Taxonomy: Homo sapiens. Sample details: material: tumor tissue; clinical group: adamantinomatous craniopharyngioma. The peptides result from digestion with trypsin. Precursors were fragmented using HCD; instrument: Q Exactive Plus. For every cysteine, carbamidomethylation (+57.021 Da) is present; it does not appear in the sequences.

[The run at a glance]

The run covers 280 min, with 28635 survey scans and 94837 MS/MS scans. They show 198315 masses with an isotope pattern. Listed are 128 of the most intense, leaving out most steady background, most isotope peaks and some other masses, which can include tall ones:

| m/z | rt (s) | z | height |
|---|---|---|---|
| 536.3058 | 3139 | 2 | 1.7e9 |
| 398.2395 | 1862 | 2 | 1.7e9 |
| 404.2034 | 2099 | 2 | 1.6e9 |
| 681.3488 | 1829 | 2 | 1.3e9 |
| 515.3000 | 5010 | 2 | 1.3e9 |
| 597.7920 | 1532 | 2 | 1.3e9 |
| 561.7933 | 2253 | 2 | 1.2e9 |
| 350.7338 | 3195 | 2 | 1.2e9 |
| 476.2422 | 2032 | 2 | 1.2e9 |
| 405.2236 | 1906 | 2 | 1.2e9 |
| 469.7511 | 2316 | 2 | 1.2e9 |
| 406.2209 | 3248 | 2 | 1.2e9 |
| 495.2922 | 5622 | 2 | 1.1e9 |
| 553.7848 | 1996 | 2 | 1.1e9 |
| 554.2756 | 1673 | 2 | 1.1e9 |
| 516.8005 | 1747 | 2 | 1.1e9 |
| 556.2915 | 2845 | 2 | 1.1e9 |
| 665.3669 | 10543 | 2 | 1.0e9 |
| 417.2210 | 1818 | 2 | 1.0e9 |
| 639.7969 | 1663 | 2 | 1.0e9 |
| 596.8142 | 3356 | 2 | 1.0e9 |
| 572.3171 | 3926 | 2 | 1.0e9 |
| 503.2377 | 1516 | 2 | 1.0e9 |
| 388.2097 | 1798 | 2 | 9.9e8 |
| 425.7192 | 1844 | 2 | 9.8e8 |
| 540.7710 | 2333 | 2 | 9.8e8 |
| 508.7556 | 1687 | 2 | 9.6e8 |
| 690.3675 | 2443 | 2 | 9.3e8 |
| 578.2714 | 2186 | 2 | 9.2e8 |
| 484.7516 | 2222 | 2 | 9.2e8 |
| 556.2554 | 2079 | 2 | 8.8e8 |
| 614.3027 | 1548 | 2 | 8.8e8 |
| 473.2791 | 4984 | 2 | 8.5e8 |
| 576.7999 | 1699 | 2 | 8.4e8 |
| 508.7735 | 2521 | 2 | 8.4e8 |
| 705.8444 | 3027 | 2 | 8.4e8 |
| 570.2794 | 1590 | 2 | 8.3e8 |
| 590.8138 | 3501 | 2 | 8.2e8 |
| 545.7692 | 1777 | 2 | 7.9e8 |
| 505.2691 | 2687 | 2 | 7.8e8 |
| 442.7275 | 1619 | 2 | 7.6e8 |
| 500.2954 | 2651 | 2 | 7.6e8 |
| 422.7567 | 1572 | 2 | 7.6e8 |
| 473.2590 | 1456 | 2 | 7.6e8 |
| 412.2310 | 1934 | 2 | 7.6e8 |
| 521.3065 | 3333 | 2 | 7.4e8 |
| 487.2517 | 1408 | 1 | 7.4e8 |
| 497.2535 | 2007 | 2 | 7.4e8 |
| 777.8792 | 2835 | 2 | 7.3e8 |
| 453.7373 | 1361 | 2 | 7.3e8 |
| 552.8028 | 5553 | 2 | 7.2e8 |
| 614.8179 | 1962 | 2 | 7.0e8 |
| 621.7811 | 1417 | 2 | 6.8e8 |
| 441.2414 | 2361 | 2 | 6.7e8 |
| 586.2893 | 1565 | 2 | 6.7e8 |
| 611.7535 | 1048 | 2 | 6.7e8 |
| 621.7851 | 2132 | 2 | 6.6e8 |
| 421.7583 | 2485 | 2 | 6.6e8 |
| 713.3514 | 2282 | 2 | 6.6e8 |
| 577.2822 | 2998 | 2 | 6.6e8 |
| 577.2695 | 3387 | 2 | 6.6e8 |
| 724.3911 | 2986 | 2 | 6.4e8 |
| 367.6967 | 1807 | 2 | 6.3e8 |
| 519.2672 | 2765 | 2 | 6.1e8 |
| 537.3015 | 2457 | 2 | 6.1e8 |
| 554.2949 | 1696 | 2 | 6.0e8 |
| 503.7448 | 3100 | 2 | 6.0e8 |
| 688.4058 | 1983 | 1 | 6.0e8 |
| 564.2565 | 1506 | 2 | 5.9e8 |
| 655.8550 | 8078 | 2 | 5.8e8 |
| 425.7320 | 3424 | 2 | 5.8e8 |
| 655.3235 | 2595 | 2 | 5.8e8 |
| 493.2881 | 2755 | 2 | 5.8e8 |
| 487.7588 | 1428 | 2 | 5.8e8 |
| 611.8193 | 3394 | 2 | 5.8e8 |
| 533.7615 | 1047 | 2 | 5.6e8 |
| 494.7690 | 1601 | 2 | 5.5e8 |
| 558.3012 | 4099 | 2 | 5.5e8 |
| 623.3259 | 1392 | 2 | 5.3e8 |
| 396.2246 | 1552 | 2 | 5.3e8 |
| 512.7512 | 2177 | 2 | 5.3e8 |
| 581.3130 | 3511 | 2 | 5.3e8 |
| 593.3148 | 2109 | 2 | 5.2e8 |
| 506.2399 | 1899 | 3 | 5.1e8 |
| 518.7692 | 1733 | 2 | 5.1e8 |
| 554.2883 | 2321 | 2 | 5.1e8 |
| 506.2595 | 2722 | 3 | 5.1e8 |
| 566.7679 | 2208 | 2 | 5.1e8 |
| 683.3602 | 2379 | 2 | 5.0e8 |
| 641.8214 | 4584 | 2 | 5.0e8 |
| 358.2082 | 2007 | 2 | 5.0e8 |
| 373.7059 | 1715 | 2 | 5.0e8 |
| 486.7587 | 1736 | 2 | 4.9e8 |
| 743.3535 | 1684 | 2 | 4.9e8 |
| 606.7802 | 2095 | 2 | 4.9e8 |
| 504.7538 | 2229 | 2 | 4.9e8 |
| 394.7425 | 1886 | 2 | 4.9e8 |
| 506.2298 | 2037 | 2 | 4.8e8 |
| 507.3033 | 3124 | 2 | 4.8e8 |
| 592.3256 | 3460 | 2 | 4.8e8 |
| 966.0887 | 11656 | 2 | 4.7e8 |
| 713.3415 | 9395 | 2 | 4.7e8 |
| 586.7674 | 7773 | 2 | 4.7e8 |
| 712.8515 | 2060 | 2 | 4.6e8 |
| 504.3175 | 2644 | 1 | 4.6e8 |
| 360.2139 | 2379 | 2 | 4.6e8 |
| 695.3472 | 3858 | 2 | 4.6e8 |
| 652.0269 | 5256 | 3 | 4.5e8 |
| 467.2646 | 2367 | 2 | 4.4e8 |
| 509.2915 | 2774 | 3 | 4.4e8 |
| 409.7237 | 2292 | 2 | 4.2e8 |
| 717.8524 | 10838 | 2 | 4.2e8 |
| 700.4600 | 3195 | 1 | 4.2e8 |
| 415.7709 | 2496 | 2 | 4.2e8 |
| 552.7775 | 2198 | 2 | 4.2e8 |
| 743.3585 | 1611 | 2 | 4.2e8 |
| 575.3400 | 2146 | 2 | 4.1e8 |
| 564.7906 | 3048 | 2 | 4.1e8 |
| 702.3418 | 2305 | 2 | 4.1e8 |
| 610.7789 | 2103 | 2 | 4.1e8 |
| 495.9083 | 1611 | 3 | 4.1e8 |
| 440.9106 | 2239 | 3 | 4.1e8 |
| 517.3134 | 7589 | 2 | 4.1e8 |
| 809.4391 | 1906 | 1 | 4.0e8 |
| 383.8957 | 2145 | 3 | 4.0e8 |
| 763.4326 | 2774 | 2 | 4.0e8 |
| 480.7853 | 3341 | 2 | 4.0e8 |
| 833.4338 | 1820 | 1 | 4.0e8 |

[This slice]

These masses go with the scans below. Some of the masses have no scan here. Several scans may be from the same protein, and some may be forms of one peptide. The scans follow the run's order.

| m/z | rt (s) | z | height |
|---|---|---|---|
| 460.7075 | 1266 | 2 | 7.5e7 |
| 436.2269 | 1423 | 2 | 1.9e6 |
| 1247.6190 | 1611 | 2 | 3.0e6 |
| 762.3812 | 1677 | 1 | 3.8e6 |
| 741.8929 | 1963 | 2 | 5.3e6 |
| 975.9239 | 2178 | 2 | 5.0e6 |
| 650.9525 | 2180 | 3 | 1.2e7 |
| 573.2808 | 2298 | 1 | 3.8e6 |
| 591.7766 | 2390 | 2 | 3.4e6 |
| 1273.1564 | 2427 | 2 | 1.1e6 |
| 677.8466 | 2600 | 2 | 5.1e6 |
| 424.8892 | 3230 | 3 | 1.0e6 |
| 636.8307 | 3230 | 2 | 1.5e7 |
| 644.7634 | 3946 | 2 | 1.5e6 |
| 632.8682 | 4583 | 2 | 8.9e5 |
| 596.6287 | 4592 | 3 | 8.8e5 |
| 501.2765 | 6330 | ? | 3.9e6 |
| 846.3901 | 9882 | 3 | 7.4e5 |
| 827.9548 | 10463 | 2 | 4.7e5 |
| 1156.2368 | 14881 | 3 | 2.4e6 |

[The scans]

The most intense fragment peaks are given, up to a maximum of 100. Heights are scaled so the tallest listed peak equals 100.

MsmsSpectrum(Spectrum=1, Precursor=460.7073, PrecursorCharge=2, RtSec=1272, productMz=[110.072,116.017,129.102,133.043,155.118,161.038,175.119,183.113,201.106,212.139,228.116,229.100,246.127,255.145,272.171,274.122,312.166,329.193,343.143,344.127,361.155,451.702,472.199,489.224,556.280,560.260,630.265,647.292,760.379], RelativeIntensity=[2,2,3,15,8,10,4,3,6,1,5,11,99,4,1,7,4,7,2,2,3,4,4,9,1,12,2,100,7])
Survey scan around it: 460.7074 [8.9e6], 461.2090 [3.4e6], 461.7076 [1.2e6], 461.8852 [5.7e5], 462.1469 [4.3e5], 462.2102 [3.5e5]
Match: CLSCGAPR
Probability correct: 65%
Close rivals: CLCSGAPR, 10%; other, 25%
These differ by one swap of neighbours.
Peak identities, assuming the first: 133.043 (a1); 175.119 (y1); 246.127 (a2); 255.145 (y2-NH3); 272.171 (y2); 274.122 (b2); 343.143 (b3-H2O); 361.155 (b3); 451.702 (parent-H2O(2+)); 560.260 (y5); 630.265 (y6-NH3); 647.292 (y6); 760.379 (y7)

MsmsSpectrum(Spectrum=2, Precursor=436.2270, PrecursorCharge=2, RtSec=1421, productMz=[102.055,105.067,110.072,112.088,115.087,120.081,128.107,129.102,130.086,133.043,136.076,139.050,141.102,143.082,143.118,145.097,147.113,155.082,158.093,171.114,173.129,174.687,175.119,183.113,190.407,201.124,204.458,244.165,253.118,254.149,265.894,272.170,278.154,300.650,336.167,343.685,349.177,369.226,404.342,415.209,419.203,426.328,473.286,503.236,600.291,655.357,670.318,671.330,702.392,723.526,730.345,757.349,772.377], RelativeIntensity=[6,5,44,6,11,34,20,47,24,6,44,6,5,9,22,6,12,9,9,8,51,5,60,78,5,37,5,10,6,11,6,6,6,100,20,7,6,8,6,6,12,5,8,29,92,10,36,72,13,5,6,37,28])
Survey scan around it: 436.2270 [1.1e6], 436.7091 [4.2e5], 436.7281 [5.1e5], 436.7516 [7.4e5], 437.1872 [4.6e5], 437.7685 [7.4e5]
Match: unassigned

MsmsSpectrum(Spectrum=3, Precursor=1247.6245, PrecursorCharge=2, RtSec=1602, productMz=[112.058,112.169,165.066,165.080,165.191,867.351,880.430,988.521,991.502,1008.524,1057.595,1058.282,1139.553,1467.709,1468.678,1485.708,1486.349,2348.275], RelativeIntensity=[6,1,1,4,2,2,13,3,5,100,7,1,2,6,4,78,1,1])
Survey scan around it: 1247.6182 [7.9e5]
Match: unknown

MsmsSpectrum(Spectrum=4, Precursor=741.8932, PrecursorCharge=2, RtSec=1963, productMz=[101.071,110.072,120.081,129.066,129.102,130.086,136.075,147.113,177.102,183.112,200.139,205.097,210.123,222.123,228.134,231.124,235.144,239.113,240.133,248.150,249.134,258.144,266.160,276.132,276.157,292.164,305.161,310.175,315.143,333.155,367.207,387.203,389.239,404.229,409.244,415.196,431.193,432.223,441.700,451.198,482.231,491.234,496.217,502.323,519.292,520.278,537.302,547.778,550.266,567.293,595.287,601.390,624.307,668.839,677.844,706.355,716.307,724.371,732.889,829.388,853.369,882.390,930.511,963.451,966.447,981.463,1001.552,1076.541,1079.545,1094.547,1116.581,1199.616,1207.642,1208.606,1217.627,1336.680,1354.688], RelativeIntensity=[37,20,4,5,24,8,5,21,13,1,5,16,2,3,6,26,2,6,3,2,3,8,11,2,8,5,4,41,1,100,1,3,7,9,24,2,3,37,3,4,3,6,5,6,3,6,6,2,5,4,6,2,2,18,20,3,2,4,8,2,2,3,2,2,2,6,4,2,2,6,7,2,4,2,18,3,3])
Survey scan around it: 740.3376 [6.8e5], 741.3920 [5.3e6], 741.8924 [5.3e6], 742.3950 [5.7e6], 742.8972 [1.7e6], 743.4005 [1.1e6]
Match: HTDAAEEVLLEKK
Probability correct: 40%
Close rivals: HTDAAEEVLLKEK, 20%; other, 40%
These differ by one swap of neighbours.
Protein: 3-hydroxyisobutyryl-CoA hydrolase, mitochondrial (HIBCH, Q6NVY1), if the peptide is right
Peak identities, assuming the first: 110.072 (Imm-H); 129.102 (y1-H2O); 130.086 (y1-NH3); 147.113 (y1); 239.113 (b2); 496.217 (b5); 668.839 (b12(2+)); 732.889 (parent-H2O(2+)); 853.369 (b8); 966.447 (b9); 1079.545 (b10); 1336.680 (b12)

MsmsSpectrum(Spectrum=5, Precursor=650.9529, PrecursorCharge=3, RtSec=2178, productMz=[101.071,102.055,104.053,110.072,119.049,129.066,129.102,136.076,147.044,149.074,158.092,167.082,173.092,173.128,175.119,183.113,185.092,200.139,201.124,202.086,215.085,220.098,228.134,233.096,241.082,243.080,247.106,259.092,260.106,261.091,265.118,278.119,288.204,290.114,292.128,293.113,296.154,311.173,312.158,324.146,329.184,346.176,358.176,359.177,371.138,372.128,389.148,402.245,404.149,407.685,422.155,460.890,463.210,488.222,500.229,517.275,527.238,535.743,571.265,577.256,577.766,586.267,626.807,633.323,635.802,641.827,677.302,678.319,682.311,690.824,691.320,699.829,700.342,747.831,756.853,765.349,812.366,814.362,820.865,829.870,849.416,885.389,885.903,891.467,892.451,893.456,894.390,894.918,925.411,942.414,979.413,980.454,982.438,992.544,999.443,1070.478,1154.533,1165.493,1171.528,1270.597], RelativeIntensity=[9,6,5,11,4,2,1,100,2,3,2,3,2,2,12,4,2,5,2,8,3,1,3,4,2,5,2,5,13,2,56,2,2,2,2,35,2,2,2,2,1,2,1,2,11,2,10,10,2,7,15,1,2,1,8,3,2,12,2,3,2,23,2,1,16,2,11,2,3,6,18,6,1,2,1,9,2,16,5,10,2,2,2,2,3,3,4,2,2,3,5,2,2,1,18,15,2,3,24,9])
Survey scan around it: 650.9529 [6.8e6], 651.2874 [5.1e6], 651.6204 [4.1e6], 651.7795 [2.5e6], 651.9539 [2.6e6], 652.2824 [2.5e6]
Match: YEEMQVTAGQHCDNLR
Probability correct: 99%
Protein: Keratin, type II cuticular Hb4 (KRT84, Q9NSB2) (or a close relative)
Peak identities: 101.071 (Imm-Q); 102.055 (Imm-E); 104.053 (Imm-M); 110.072 (Imm-H); 129.066 (internal AG); 136.076 (Imm-Y); 158.092 (y1-NH3); 173.092 (internal TA); 173.128 (internal VT-CO); 175.119 (y1); 183.113 (internal VT-H2O); 200.139 (internal QV-CO); 201.124 (internal VT); 228.134 (internal QV); 233.096 (internal EM-CO); 241.082 (internal EE-H2O); 243.080 (internal EM-H2O); 259.092 (internal EE); 260.106 (internal MQ); 261.091 (internal EM); 265.118 (a2); 288.204 (y2); 293.113 (b2); 311.173 (internal QVT-H2O); 329.184 (internal QVT); 359.177 (internal MQV); 371.138 (internal EMQ-H2O); 389.148 (internal EMQ); 402.245 (y3); 404.149 (b3-H2O); 407.685 (y6(2+)); 422.155 (b3); 500.229 (y8(2+)); 517.275 (y4); 535.743 (y9(2+)); 577.256 (y10-H2O(2+)); 586.267 (y10(2+)); 635.802 (y11(2+)); 677.302 (y5); 690.824 (y12-H2O(2+)); 691.320 (y12-NH3(2+)); 699.829 (y12(2+)); 765.349 (y13(2+)); 814.362 (y6); 820.865 (y14-H2O(2+)); 829.870 (y14(2+)); 885.389 (y15-H2O(2+)); 894.390 (y15(2+)); 942.414 (y7); 999.443 (y8); 1070.478 (y9); 1171.528 (y10); 1270.597 (y11)

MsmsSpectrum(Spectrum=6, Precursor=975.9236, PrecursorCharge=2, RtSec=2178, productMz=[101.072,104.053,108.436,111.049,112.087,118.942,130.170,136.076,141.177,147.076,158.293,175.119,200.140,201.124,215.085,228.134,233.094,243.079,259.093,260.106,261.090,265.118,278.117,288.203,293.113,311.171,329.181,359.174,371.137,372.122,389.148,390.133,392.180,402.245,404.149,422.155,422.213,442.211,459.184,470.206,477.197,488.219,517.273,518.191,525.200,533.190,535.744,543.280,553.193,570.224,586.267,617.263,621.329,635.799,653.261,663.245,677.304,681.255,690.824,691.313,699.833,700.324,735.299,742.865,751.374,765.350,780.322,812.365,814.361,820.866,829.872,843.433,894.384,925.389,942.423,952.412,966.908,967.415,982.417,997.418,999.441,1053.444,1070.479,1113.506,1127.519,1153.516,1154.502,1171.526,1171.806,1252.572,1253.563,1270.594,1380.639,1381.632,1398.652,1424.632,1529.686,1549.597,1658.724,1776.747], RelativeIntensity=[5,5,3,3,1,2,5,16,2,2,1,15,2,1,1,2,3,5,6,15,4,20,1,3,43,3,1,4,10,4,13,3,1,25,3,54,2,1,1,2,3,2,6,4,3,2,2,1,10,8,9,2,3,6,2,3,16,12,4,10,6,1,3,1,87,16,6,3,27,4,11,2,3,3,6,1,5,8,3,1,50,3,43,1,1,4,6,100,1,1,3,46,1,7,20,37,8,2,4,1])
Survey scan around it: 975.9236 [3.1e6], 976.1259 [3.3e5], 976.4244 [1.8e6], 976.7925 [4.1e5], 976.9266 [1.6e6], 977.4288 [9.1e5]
Same neutral mass as scan 5, in a different charge state and at about the same time. The peaks in common include that scan's y10, y10(2+), y11, y11(2+), y12(2+), y13(2+), y14(2+) and y15(2+).
Match: YEEMQVTAGQHCDNLR
Probability correct: 99%
Protein: Keratin, type II cuticular Hb4 (KRT84, Q9NSB2) (or a close relative)
Peak identities: 101.072 (Imm-Q); 104.053 (Imm-M); 112.087 (Imm-R-NH3); 136.076 (Imm-Y); 175.119 (y1); 200.140 (internal QV-CO); 201.124 (internal VT); 228.134 (internal QV); 233.094 (internal EM-CO); 243.079 (internal EM-H2O); 259.093 (internal EE); 260.106 (internal MQ); 261.090 (internal EM); 265.118 (a2); 288.203 (y2); 293.113 (b2); 311.171 (internal QVT-H2O); 329.181 (internal QVT); 359.174 (internal MQV); 371.137 (internal EMQ-H2O); 372.122 (internal EEM-H2O); 389.148 (internal EMQ); 390.133 (internal EEM); 402.245 (y3); 404.149 (b3-H2O); 422.155 (b3); 488.219 (internal EMQV); 517.273 (y4); 518.191 (internal EEMQ); 525.200 (a4); 535.744 (y9(2+)); 553.193 (b4); 586.267 (y10(2+)); 635.799 (y11(2+)); 653.261 (a5); 663.245 (b5-H2O); 677.304 (y5); 681.255 (b5); 690.824 (y12-H2O(2+)); 691.313 (y12-NH3(2+)); 699.833 (y12(2+)); 765.350 (y13(2+)); 780.322 (b6); 814.361 (y6); 820.866 (y14-H2O(2+)); 829.872 (y14(2+)); 894.384 (y15(2+)); 925.389 (y7-NH3); 942.423 (y7); 952.412 (b8); 967.415 (parent-NH3(2+)); 982.417 (y8-NH3); 999.441 (y8); 1053.444 (y9-NH3); 1070.479 (y9); 1153.516 (y10-H2O); 1154.502 (y10-NH3); 1171.526 (y10); 1252.572 (y11-H2O); 1253.563 (y11-NH3); 1270.594 (y11); 1380.639 (y12-H2O); 1381.632 (y12-NH3); 1398.652 (y12); 1529.686 (y13); 1549.597 (b13); 1658.724 (y14)

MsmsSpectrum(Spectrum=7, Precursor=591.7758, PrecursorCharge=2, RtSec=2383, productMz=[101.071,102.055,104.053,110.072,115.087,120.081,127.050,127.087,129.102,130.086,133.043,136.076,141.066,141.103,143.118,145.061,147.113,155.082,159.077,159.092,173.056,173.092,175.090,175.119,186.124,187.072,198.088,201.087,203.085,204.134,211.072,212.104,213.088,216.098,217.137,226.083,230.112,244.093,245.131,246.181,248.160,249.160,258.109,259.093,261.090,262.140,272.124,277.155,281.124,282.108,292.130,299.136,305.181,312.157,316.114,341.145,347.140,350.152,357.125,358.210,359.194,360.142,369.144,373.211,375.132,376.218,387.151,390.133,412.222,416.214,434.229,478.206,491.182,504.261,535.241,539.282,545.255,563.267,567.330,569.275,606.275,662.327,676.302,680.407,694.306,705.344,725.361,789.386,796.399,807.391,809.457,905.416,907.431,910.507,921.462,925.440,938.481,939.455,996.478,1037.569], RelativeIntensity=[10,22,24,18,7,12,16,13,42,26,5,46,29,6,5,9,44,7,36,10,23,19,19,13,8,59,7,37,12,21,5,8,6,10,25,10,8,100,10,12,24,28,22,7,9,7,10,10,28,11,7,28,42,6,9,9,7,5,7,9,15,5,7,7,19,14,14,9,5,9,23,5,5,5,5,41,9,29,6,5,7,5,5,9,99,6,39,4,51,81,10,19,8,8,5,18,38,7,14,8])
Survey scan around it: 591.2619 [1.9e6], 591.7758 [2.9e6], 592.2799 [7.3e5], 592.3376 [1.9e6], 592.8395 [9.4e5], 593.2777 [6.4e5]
Match: ADAEAWYQTK
Probability correct: 99%
Protein: Keratin, type II cuticular Hb4 (KRT84, Q9NSB2) (or a close relative)
Peak identities: 101.071 (Imm-Q); 102.055 (Imm-E); 129.102 (y1-H2O); 130.086 (y1-NH3); 136.076 (Imm-Y); 147.113 (y1); 159.077 (a2); 159.092 (Imm-W); 187.072 (b2); 230.112 (a3); 248.160 (y2); 258.109 (b3); 272.124 (internal AEA); 316.114 (internal DAE); 358.210 (y3-H2O); 359.194 (y3-NH3); 369.144 (b4-H2O); 376.218 (y3); 387.151 (b4); 478.206 (internal WYQ); 539.282 (y4); 725.361 (y5); 796.399 (y6); 907.431 (y7-H2O); 925.440 (y7); 996.478 (y8)

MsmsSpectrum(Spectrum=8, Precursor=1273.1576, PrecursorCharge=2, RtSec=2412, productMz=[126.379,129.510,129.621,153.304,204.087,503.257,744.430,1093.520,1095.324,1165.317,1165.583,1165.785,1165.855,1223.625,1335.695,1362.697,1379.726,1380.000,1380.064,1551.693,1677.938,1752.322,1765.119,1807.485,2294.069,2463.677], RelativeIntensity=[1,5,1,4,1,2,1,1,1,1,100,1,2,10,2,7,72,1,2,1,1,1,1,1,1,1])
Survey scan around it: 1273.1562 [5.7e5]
Match: unidentified

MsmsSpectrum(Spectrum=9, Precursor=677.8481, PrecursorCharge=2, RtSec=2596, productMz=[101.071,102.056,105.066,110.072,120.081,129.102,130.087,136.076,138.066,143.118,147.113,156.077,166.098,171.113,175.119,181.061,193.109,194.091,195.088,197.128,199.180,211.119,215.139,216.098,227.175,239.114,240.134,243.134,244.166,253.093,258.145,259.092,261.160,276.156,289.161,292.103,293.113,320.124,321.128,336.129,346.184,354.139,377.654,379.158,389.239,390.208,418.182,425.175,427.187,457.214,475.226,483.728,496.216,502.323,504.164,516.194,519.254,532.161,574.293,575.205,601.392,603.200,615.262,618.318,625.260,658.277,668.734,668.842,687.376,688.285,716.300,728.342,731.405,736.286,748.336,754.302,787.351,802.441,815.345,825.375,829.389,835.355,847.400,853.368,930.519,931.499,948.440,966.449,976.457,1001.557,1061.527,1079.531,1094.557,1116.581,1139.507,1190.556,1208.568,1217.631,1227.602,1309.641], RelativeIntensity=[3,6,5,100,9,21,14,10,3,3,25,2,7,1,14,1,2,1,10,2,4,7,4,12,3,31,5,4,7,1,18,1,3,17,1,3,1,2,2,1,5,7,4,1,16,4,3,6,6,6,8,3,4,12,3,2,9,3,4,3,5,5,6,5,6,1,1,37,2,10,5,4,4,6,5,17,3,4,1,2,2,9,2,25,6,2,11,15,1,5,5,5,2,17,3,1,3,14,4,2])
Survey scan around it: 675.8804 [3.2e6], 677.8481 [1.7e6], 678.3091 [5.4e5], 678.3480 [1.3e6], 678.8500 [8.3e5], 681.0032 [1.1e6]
Match: HTDAAEEVLLEK
Probability correct: 99%
Protein: 3-hydroxyisobutyryl-CoA hydrolase, mitochondrial (HIBCH, Q6NVY1)
Peak identities: 102.056 (Imm-E); 110.072 (Imm-H); 129.102 (y1-H2O); 130.087 (y1-NH3); 147.113 (y1); 199.180 (internal LL-CO); 211.119 (a2); 215.139 (internal LE-CO); 227.175 (internal LL); 239.114 (b2); 243.134 (internal LE); 258.145 (y2-H2O); 259.092 (internal EE); 276.156 (y2); 336.129 (b3-H2O); 354.139 (b3); 377.654 (b7(2+)); 389.239 (y3); 418.182 (b8-H2O(2+)); 425.175 (b4); 427.187 (b8(2+)); 483.728 (b9(2+)); 496.216 (b5); 502.323 (y4); 601.392 (y5); 625.260 (b6); 668.842 (parent-H2O(2+)); 736.286 (b7-H2O); 754.302 (b7); 825.375 (a8); 835.355 (b8-H2O); 853.368 (b8); 930.519 (y8); 948.440 (b9-H2O); 966.449 (b9); 1001.557 (y9); 1061.527 (b10-H2O); 1079.531 (b10); 1116.581 (y10); 1190.556 (b11-H2O); 1208.568 (b11); 1217.631 (y11)

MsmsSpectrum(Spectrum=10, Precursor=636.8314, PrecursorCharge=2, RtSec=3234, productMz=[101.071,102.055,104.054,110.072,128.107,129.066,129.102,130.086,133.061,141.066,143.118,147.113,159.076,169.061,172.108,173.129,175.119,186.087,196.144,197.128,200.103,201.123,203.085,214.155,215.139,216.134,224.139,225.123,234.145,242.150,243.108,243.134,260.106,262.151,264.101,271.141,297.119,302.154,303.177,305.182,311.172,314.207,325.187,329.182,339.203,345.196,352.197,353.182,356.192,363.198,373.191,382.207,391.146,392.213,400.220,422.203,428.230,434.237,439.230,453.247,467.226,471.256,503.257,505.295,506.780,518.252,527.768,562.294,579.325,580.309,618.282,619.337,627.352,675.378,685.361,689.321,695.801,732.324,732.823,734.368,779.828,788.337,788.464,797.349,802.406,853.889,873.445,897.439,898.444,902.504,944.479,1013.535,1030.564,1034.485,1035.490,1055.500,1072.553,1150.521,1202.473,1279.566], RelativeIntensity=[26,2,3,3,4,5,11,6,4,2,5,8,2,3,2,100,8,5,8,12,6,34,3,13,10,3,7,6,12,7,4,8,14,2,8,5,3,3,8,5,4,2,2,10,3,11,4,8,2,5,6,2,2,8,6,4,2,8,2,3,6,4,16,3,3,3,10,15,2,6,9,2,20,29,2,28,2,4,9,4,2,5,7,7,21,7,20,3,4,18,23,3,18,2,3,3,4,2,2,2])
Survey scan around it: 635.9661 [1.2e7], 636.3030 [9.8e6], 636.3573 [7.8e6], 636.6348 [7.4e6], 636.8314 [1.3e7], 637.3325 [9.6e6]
Match: SLQAAIADAEQR
Probability correct: 99%
Protein: Keratin, type II cytoskeletal 6C (KRT6C, P48668) (or a close relative)
Peak identities: 101.071 (Imm-Q); 102.055 (Imm-E); 173.129 (a2); 175.119 (y1); 201.123 (b2); 271.141 (internal QAA); 303.177 (y2); 311.172 (b3-H2O); 329.182 (b3); 382.207 (b4-H2O); 400.220 (b4); 453.247 (b5-H2O); 471.256 (b5); 503.257 (y4); 527.768 (y10-H2O(2+)); 618.282 (y5); 689.321 (y6); 802.406 (y7); 873.445 (y8); 944.479 (y9)

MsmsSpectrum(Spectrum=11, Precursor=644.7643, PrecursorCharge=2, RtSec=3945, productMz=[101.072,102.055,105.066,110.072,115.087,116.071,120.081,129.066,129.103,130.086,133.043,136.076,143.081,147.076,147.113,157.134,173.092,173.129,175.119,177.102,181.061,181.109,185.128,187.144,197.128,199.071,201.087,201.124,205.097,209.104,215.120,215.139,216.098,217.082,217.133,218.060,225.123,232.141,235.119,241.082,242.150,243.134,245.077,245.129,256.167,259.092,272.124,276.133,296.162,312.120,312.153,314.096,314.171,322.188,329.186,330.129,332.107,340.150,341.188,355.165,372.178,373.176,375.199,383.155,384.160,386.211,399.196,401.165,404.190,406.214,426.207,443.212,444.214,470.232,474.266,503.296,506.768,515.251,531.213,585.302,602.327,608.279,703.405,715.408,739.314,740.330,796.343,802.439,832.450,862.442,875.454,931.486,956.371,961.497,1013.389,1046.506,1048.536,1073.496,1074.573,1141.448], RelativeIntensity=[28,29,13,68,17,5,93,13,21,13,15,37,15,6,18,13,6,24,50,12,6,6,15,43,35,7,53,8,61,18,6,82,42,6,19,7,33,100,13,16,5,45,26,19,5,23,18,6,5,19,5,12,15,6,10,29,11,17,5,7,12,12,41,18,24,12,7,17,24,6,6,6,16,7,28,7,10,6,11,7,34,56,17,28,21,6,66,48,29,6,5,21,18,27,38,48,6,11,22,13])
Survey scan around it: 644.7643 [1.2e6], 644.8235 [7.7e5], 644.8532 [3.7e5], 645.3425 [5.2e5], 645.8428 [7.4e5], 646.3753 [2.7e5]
Match: FGAGCGMGFGDGR
Probability correct: 99%
Protein: Keratin, type II cuticular Hb4 (KRT84, Q9NSB2) (or a close relative)
Peak identities: 120.081 (Imm-F); 133.043 (Imm-C(cam)); 175.119 (y1); 177.102 (a2); 205.097 (b2); 232.141 (y2); 276.133 (b3); 404.190 (y4); 608.279 (y6); 739.314 (y7); 796.343 (y8); 956.371 (y9); 1013.389 (y10); 1141.448 (y12)
Likely interfering peptide: ELDESLQVAER (2+, m/z 644.82): 243.134 (b2); 375.199 (y3); 474.266 (y4); 602.327 (y5); 715.408 (y6); 802.439 (y7); 931.486 (y8); 1046.506 (y9)

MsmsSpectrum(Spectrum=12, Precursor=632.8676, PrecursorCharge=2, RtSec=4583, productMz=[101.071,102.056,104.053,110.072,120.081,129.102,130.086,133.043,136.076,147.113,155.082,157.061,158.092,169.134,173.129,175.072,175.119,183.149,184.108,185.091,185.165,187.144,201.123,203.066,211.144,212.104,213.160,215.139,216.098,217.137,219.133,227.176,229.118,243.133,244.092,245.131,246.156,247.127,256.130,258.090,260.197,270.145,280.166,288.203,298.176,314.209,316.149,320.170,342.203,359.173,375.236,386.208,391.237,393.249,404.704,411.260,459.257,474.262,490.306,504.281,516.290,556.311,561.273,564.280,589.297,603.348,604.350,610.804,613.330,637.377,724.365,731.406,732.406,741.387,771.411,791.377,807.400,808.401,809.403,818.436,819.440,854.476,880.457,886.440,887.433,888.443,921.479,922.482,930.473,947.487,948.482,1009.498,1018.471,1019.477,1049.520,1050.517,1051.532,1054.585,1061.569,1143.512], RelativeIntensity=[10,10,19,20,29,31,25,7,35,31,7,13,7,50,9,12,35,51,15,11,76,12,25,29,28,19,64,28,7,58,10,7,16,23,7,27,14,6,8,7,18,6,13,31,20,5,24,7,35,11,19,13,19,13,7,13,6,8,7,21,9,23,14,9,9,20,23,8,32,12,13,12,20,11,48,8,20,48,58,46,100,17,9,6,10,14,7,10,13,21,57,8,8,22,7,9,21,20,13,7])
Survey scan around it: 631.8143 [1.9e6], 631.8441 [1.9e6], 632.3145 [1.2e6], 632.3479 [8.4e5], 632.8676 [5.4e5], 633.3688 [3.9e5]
Match: PLSLIQGPPGTGK
Probability correct: 99%
Protein: Regulator of nonsense transcripts 1 (UPF1, Q92900)
Peak identities: 101.071 (Imm-Q); 129.102 (y1-H2O); 130.086 (y1-NH3); 147.113 (y1); 183.149 (a2); 211.144 (b2); 270.145 (y6-NH3(2+)); 280.166 (b3-H2O); 298.176 (b3); 393.249 (b4-H2O); 411.260 (b4); 459.257 (y5); 556.311 (y6); 613.330 (y7); 724.365 (y8-NH3); 741.387 (y8); 854.476 (y9); 1054.585 (y11)

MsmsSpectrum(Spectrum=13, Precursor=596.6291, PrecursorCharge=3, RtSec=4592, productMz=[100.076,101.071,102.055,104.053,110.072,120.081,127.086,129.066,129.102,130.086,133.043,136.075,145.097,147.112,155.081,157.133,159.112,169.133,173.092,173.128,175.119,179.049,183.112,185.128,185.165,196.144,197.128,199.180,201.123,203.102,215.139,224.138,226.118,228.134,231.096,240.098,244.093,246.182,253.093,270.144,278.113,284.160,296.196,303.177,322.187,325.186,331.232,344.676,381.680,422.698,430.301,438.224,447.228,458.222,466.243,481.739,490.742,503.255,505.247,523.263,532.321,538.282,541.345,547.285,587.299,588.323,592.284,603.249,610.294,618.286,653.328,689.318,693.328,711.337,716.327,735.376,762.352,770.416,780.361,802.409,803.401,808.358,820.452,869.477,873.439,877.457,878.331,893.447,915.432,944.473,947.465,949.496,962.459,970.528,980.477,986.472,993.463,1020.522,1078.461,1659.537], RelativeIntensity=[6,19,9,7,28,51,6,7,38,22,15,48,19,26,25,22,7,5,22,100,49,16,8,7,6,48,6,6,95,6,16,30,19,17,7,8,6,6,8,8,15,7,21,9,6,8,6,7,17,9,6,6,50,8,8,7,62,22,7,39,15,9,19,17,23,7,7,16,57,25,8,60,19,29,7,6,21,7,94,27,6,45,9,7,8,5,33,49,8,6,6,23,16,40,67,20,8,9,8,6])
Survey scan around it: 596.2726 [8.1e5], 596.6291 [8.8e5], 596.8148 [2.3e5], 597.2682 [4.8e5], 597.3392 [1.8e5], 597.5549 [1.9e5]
Compared with scan 10, the neutral mass is about 515.22 Da heavier. Shared peaks include scan 10's y1, y2, y4, y5, y6, y7, y8 and y9. Moved by the same mass: that scan's b2 to 716.327 (b6 here), b4 to 915.432 (b8 here), b5 to 986.472 (b9 here).
Match: KQCAS[Formyl]LQAAIADAEQR
Probability correct: 85%
Close rivals: other, 15%
Protein: Keratin, type II cytoskeletal 6C (KRT6C, P48668) (or a close relative)
Peak identities: 101.071 (Imm-Q); 102.055 (Imm-E); 120.081 (b2-H2O(2+)); 133.043 (Imm-C(cam)); 175.119 (y1); 303.177 (y2); 422.698 (b7(2+)); 458.222 (b8(2+)); 503.255 (y4); 603.249 (b5); 618.286 (y5); 689.318 (y6); 716.327 (b6); 802.409 (y7); 873.439 (y8); 915.432 (b8); 944.473 (y9); 986.472 (b9)

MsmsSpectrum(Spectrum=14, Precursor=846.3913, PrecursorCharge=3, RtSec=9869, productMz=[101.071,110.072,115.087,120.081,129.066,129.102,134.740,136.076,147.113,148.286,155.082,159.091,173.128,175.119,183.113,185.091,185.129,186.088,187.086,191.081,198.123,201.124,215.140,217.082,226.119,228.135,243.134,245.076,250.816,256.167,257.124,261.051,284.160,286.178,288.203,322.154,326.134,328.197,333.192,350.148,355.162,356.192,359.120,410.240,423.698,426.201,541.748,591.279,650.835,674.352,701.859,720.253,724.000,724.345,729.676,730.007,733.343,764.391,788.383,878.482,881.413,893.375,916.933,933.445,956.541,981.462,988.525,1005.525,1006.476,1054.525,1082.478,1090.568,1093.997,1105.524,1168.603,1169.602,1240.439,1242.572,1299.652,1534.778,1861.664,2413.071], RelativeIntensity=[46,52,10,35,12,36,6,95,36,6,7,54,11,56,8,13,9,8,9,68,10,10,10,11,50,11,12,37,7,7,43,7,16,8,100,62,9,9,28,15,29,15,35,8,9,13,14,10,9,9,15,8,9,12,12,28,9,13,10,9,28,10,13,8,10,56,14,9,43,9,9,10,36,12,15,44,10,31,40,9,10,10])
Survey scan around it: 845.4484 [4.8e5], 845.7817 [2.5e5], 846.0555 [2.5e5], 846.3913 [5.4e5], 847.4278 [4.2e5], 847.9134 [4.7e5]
Match: no confident match

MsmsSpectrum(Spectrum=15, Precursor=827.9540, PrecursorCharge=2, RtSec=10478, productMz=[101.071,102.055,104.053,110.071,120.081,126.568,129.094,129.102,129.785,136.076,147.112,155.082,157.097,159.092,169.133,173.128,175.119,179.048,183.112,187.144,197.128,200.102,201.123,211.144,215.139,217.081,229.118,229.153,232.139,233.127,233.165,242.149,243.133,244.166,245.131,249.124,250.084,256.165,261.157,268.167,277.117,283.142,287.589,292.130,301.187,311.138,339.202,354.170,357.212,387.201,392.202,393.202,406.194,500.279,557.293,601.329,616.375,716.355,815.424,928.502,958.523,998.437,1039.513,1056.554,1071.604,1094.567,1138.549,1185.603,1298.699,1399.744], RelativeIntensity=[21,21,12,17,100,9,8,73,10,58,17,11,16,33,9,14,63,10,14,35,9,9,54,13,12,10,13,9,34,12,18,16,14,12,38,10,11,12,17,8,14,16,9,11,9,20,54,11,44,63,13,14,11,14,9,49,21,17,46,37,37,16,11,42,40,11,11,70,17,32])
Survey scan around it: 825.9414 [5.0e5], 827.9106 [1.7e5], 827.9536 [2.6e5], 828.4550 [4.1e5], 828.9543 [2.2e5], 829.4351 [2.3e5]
Match: GVVTIEQIVDTLPDR
Probability correct: 99%
Protein: Polyunsaturated fatty acid 5-lipoxygenase (ALOX5, P09917)
Peak identities: 101.071 (Imm-Q); 102.055 (Imm-E); 129.102 (a2); 157.097 (b2); 175.119 (y1); 256.165 (b3); 339.202 (b4-H2O); 357.212 (b4); 387.201 (y3); 500.279 (y4); 601.329 (y5); 716.355 (y6); 815.424 (y7); 928.502 (y8); 1056.554 (y9); 1185.603 (y10); 1298.699 (y11); 1399.744 (y12)

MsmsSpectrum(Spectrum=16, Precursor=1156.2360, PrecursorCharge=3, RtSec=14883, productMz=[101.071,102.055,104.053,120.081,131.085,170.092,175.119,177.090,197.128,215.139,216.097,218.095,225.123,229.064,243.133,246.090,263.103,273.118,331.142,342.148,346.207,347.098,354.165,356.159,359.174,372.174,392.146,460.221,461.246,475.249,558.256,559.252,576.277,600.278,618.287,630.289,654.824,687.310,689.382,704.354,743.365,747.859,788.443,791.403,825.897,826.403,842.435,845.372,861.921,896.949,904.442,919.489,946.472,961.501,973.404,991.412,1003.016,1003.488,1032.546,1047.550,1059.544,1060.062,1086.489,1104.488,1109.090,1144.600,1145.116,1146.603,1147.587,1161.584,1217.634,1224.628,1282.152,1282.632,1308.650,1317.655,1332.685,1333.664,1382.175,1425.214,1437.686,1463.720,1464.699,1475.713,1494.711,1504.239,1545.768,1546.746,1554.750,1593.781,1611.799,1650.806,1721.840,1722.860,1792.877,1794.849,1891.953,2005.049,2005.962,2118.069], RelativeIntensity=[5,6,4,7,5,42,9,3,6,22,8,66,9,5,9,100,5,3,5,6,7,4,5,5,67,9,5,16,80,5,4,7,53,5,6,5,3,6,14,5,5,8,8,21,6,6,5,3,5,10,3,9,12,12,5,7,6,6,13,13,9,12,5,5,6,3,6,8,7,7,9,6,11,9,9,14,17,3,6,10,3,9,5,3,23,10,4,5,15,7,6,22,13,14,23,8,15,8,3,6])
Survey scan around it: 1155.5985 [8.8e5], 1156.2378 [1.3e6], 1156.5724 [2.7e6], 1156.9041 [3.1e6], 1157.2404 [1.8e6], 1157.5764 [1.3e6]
Match: NMITGTSQADCAVLIVAAGVGEFEAGISKN[Deamidated]GQTR
Probability correct: 99%
Protein: Elongation factor 1-alpha 1 (EEF1A1, P68104) (or a close relative)
Peak identities: 101.071 (Imm-Q); 102.055 (Imm-E); 104.053 (Imm-M); 120.081 (Imm-F); 175.119 (y1); 197.128 (internal IT-H2O); 215.139 (internal IT); 216.097 (internal SQ); 218.095 (a2); 229.064 (b2-NH3); 246.090 (b2); 331.142 (internal CAV); 342.148 (b3-NH3); 347.098 (internal ADC); 359.174 (b3); 460.221 (b4); 461.246 (y4); 558.256 (y5-H2O); 559.252 (y5-NH3); 576.277 (y5); 600.278 (b6-H2O); 618.287 (b6); 654.824 (y12(2+)); 687.310 (b7-H2O); 747.859 (y14(2+)); 791.403 (y7); 825.897 (y16(2+)); 826.403 (y16(2+) 13C); 896.949 (y18(2+)); 946.472 (y19(2+)); 961.501 (y9); 1003.016 (y20(2+)); 1032.546 (y10); 1059.544 (y21(2+)); 1109.090 (y22(2+)); 1144.600 (y23(2+)); 1161.584 (y11); 1224.628 (y24(2+)); 1282.152 (y25(2+)); 1308.650 (y12); 1317.655 (y26(2+)); 1425.214 (y28(2+)); 1437.686 (y13); 1475.713 (y29(2+)); 1494.711 (y14); 1504.239 (y30(2+)); 1545.768 (y31-H2O(2+)); 1554.750 (y31(2+)); 1593.781 (y15); 1650.806 (y16); 1721.840 (y17); 1792.877 (y18); 1891.953 (y19); 2005.049 (y20)

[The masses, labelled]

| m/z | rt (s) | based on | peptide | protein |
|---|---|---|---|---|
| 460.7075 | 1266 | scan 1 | CLSCGAPR (uncertain) | - |
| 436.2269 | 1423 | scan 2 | unlabelled | - |
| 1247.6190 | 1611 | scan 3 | unlabelled | - |
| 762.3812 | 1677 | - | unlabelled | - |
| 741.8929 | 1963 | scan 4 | HTDAAEEVLLEKK (only a guess) | HIBCH, if the peptide is right |
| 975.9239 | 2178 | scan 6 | YEEMQVTAGQHCDNLR | KRT84 (or a close relative) |
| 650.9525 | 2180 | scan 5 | YEEMQVTAGQHCDNLR | KRT84 (or a close relative) |
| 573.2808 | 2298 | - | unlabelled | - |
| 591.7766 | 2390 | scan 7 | ADAEAWYQTK | KRT84 (or a close relative) |
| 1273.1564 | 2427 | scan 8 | unlabelled | - |
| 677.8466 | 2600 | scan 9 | HTDAAEEVLLEK | HIBCH |
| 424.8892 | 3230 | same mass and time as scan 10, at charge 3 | SLQAAIADAEQR | KRT6C (or a close relative) |
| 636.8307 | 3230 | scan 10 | SLQAAIADAEQR | KRT6C (or a close relative) |
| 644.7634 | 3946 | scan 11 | FGAGCGMGFGDGR | KRT84 (or a close relative) |
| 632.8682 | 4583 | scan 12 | PLSLIQGPPGTGK | UPF1 |
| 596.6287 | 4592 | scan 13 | KQCAS[Formyl]LQAAIADAEQR | KRT6C (or a close relative) |
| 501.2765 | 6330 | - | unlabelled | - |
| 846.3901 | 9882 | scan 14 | unlabelled | - |
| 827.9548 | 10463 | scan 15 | GVVTIEQIVDTLPDR | ALOX5 |
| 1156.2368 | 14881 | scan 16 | NMITGTSQADCAVLIVAAGVGEFEAGISKN[Deamidated]GQTR | EEF1A1 (or a close relative) |

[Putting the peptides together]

- Scans 5, 6, 7 and 11: 3 peptides of Keratin, type II cuticular Hb4 (KRT84, Q9NSB2). These scans cover residues 79-91 and 350-375 of its 600 residues.
- Scans 10 and 13: 2 peptides of Keratin, type II cytoskeletal 6C (KRT6C, P48668). These scans cover residues 400-415 of its 564 residues.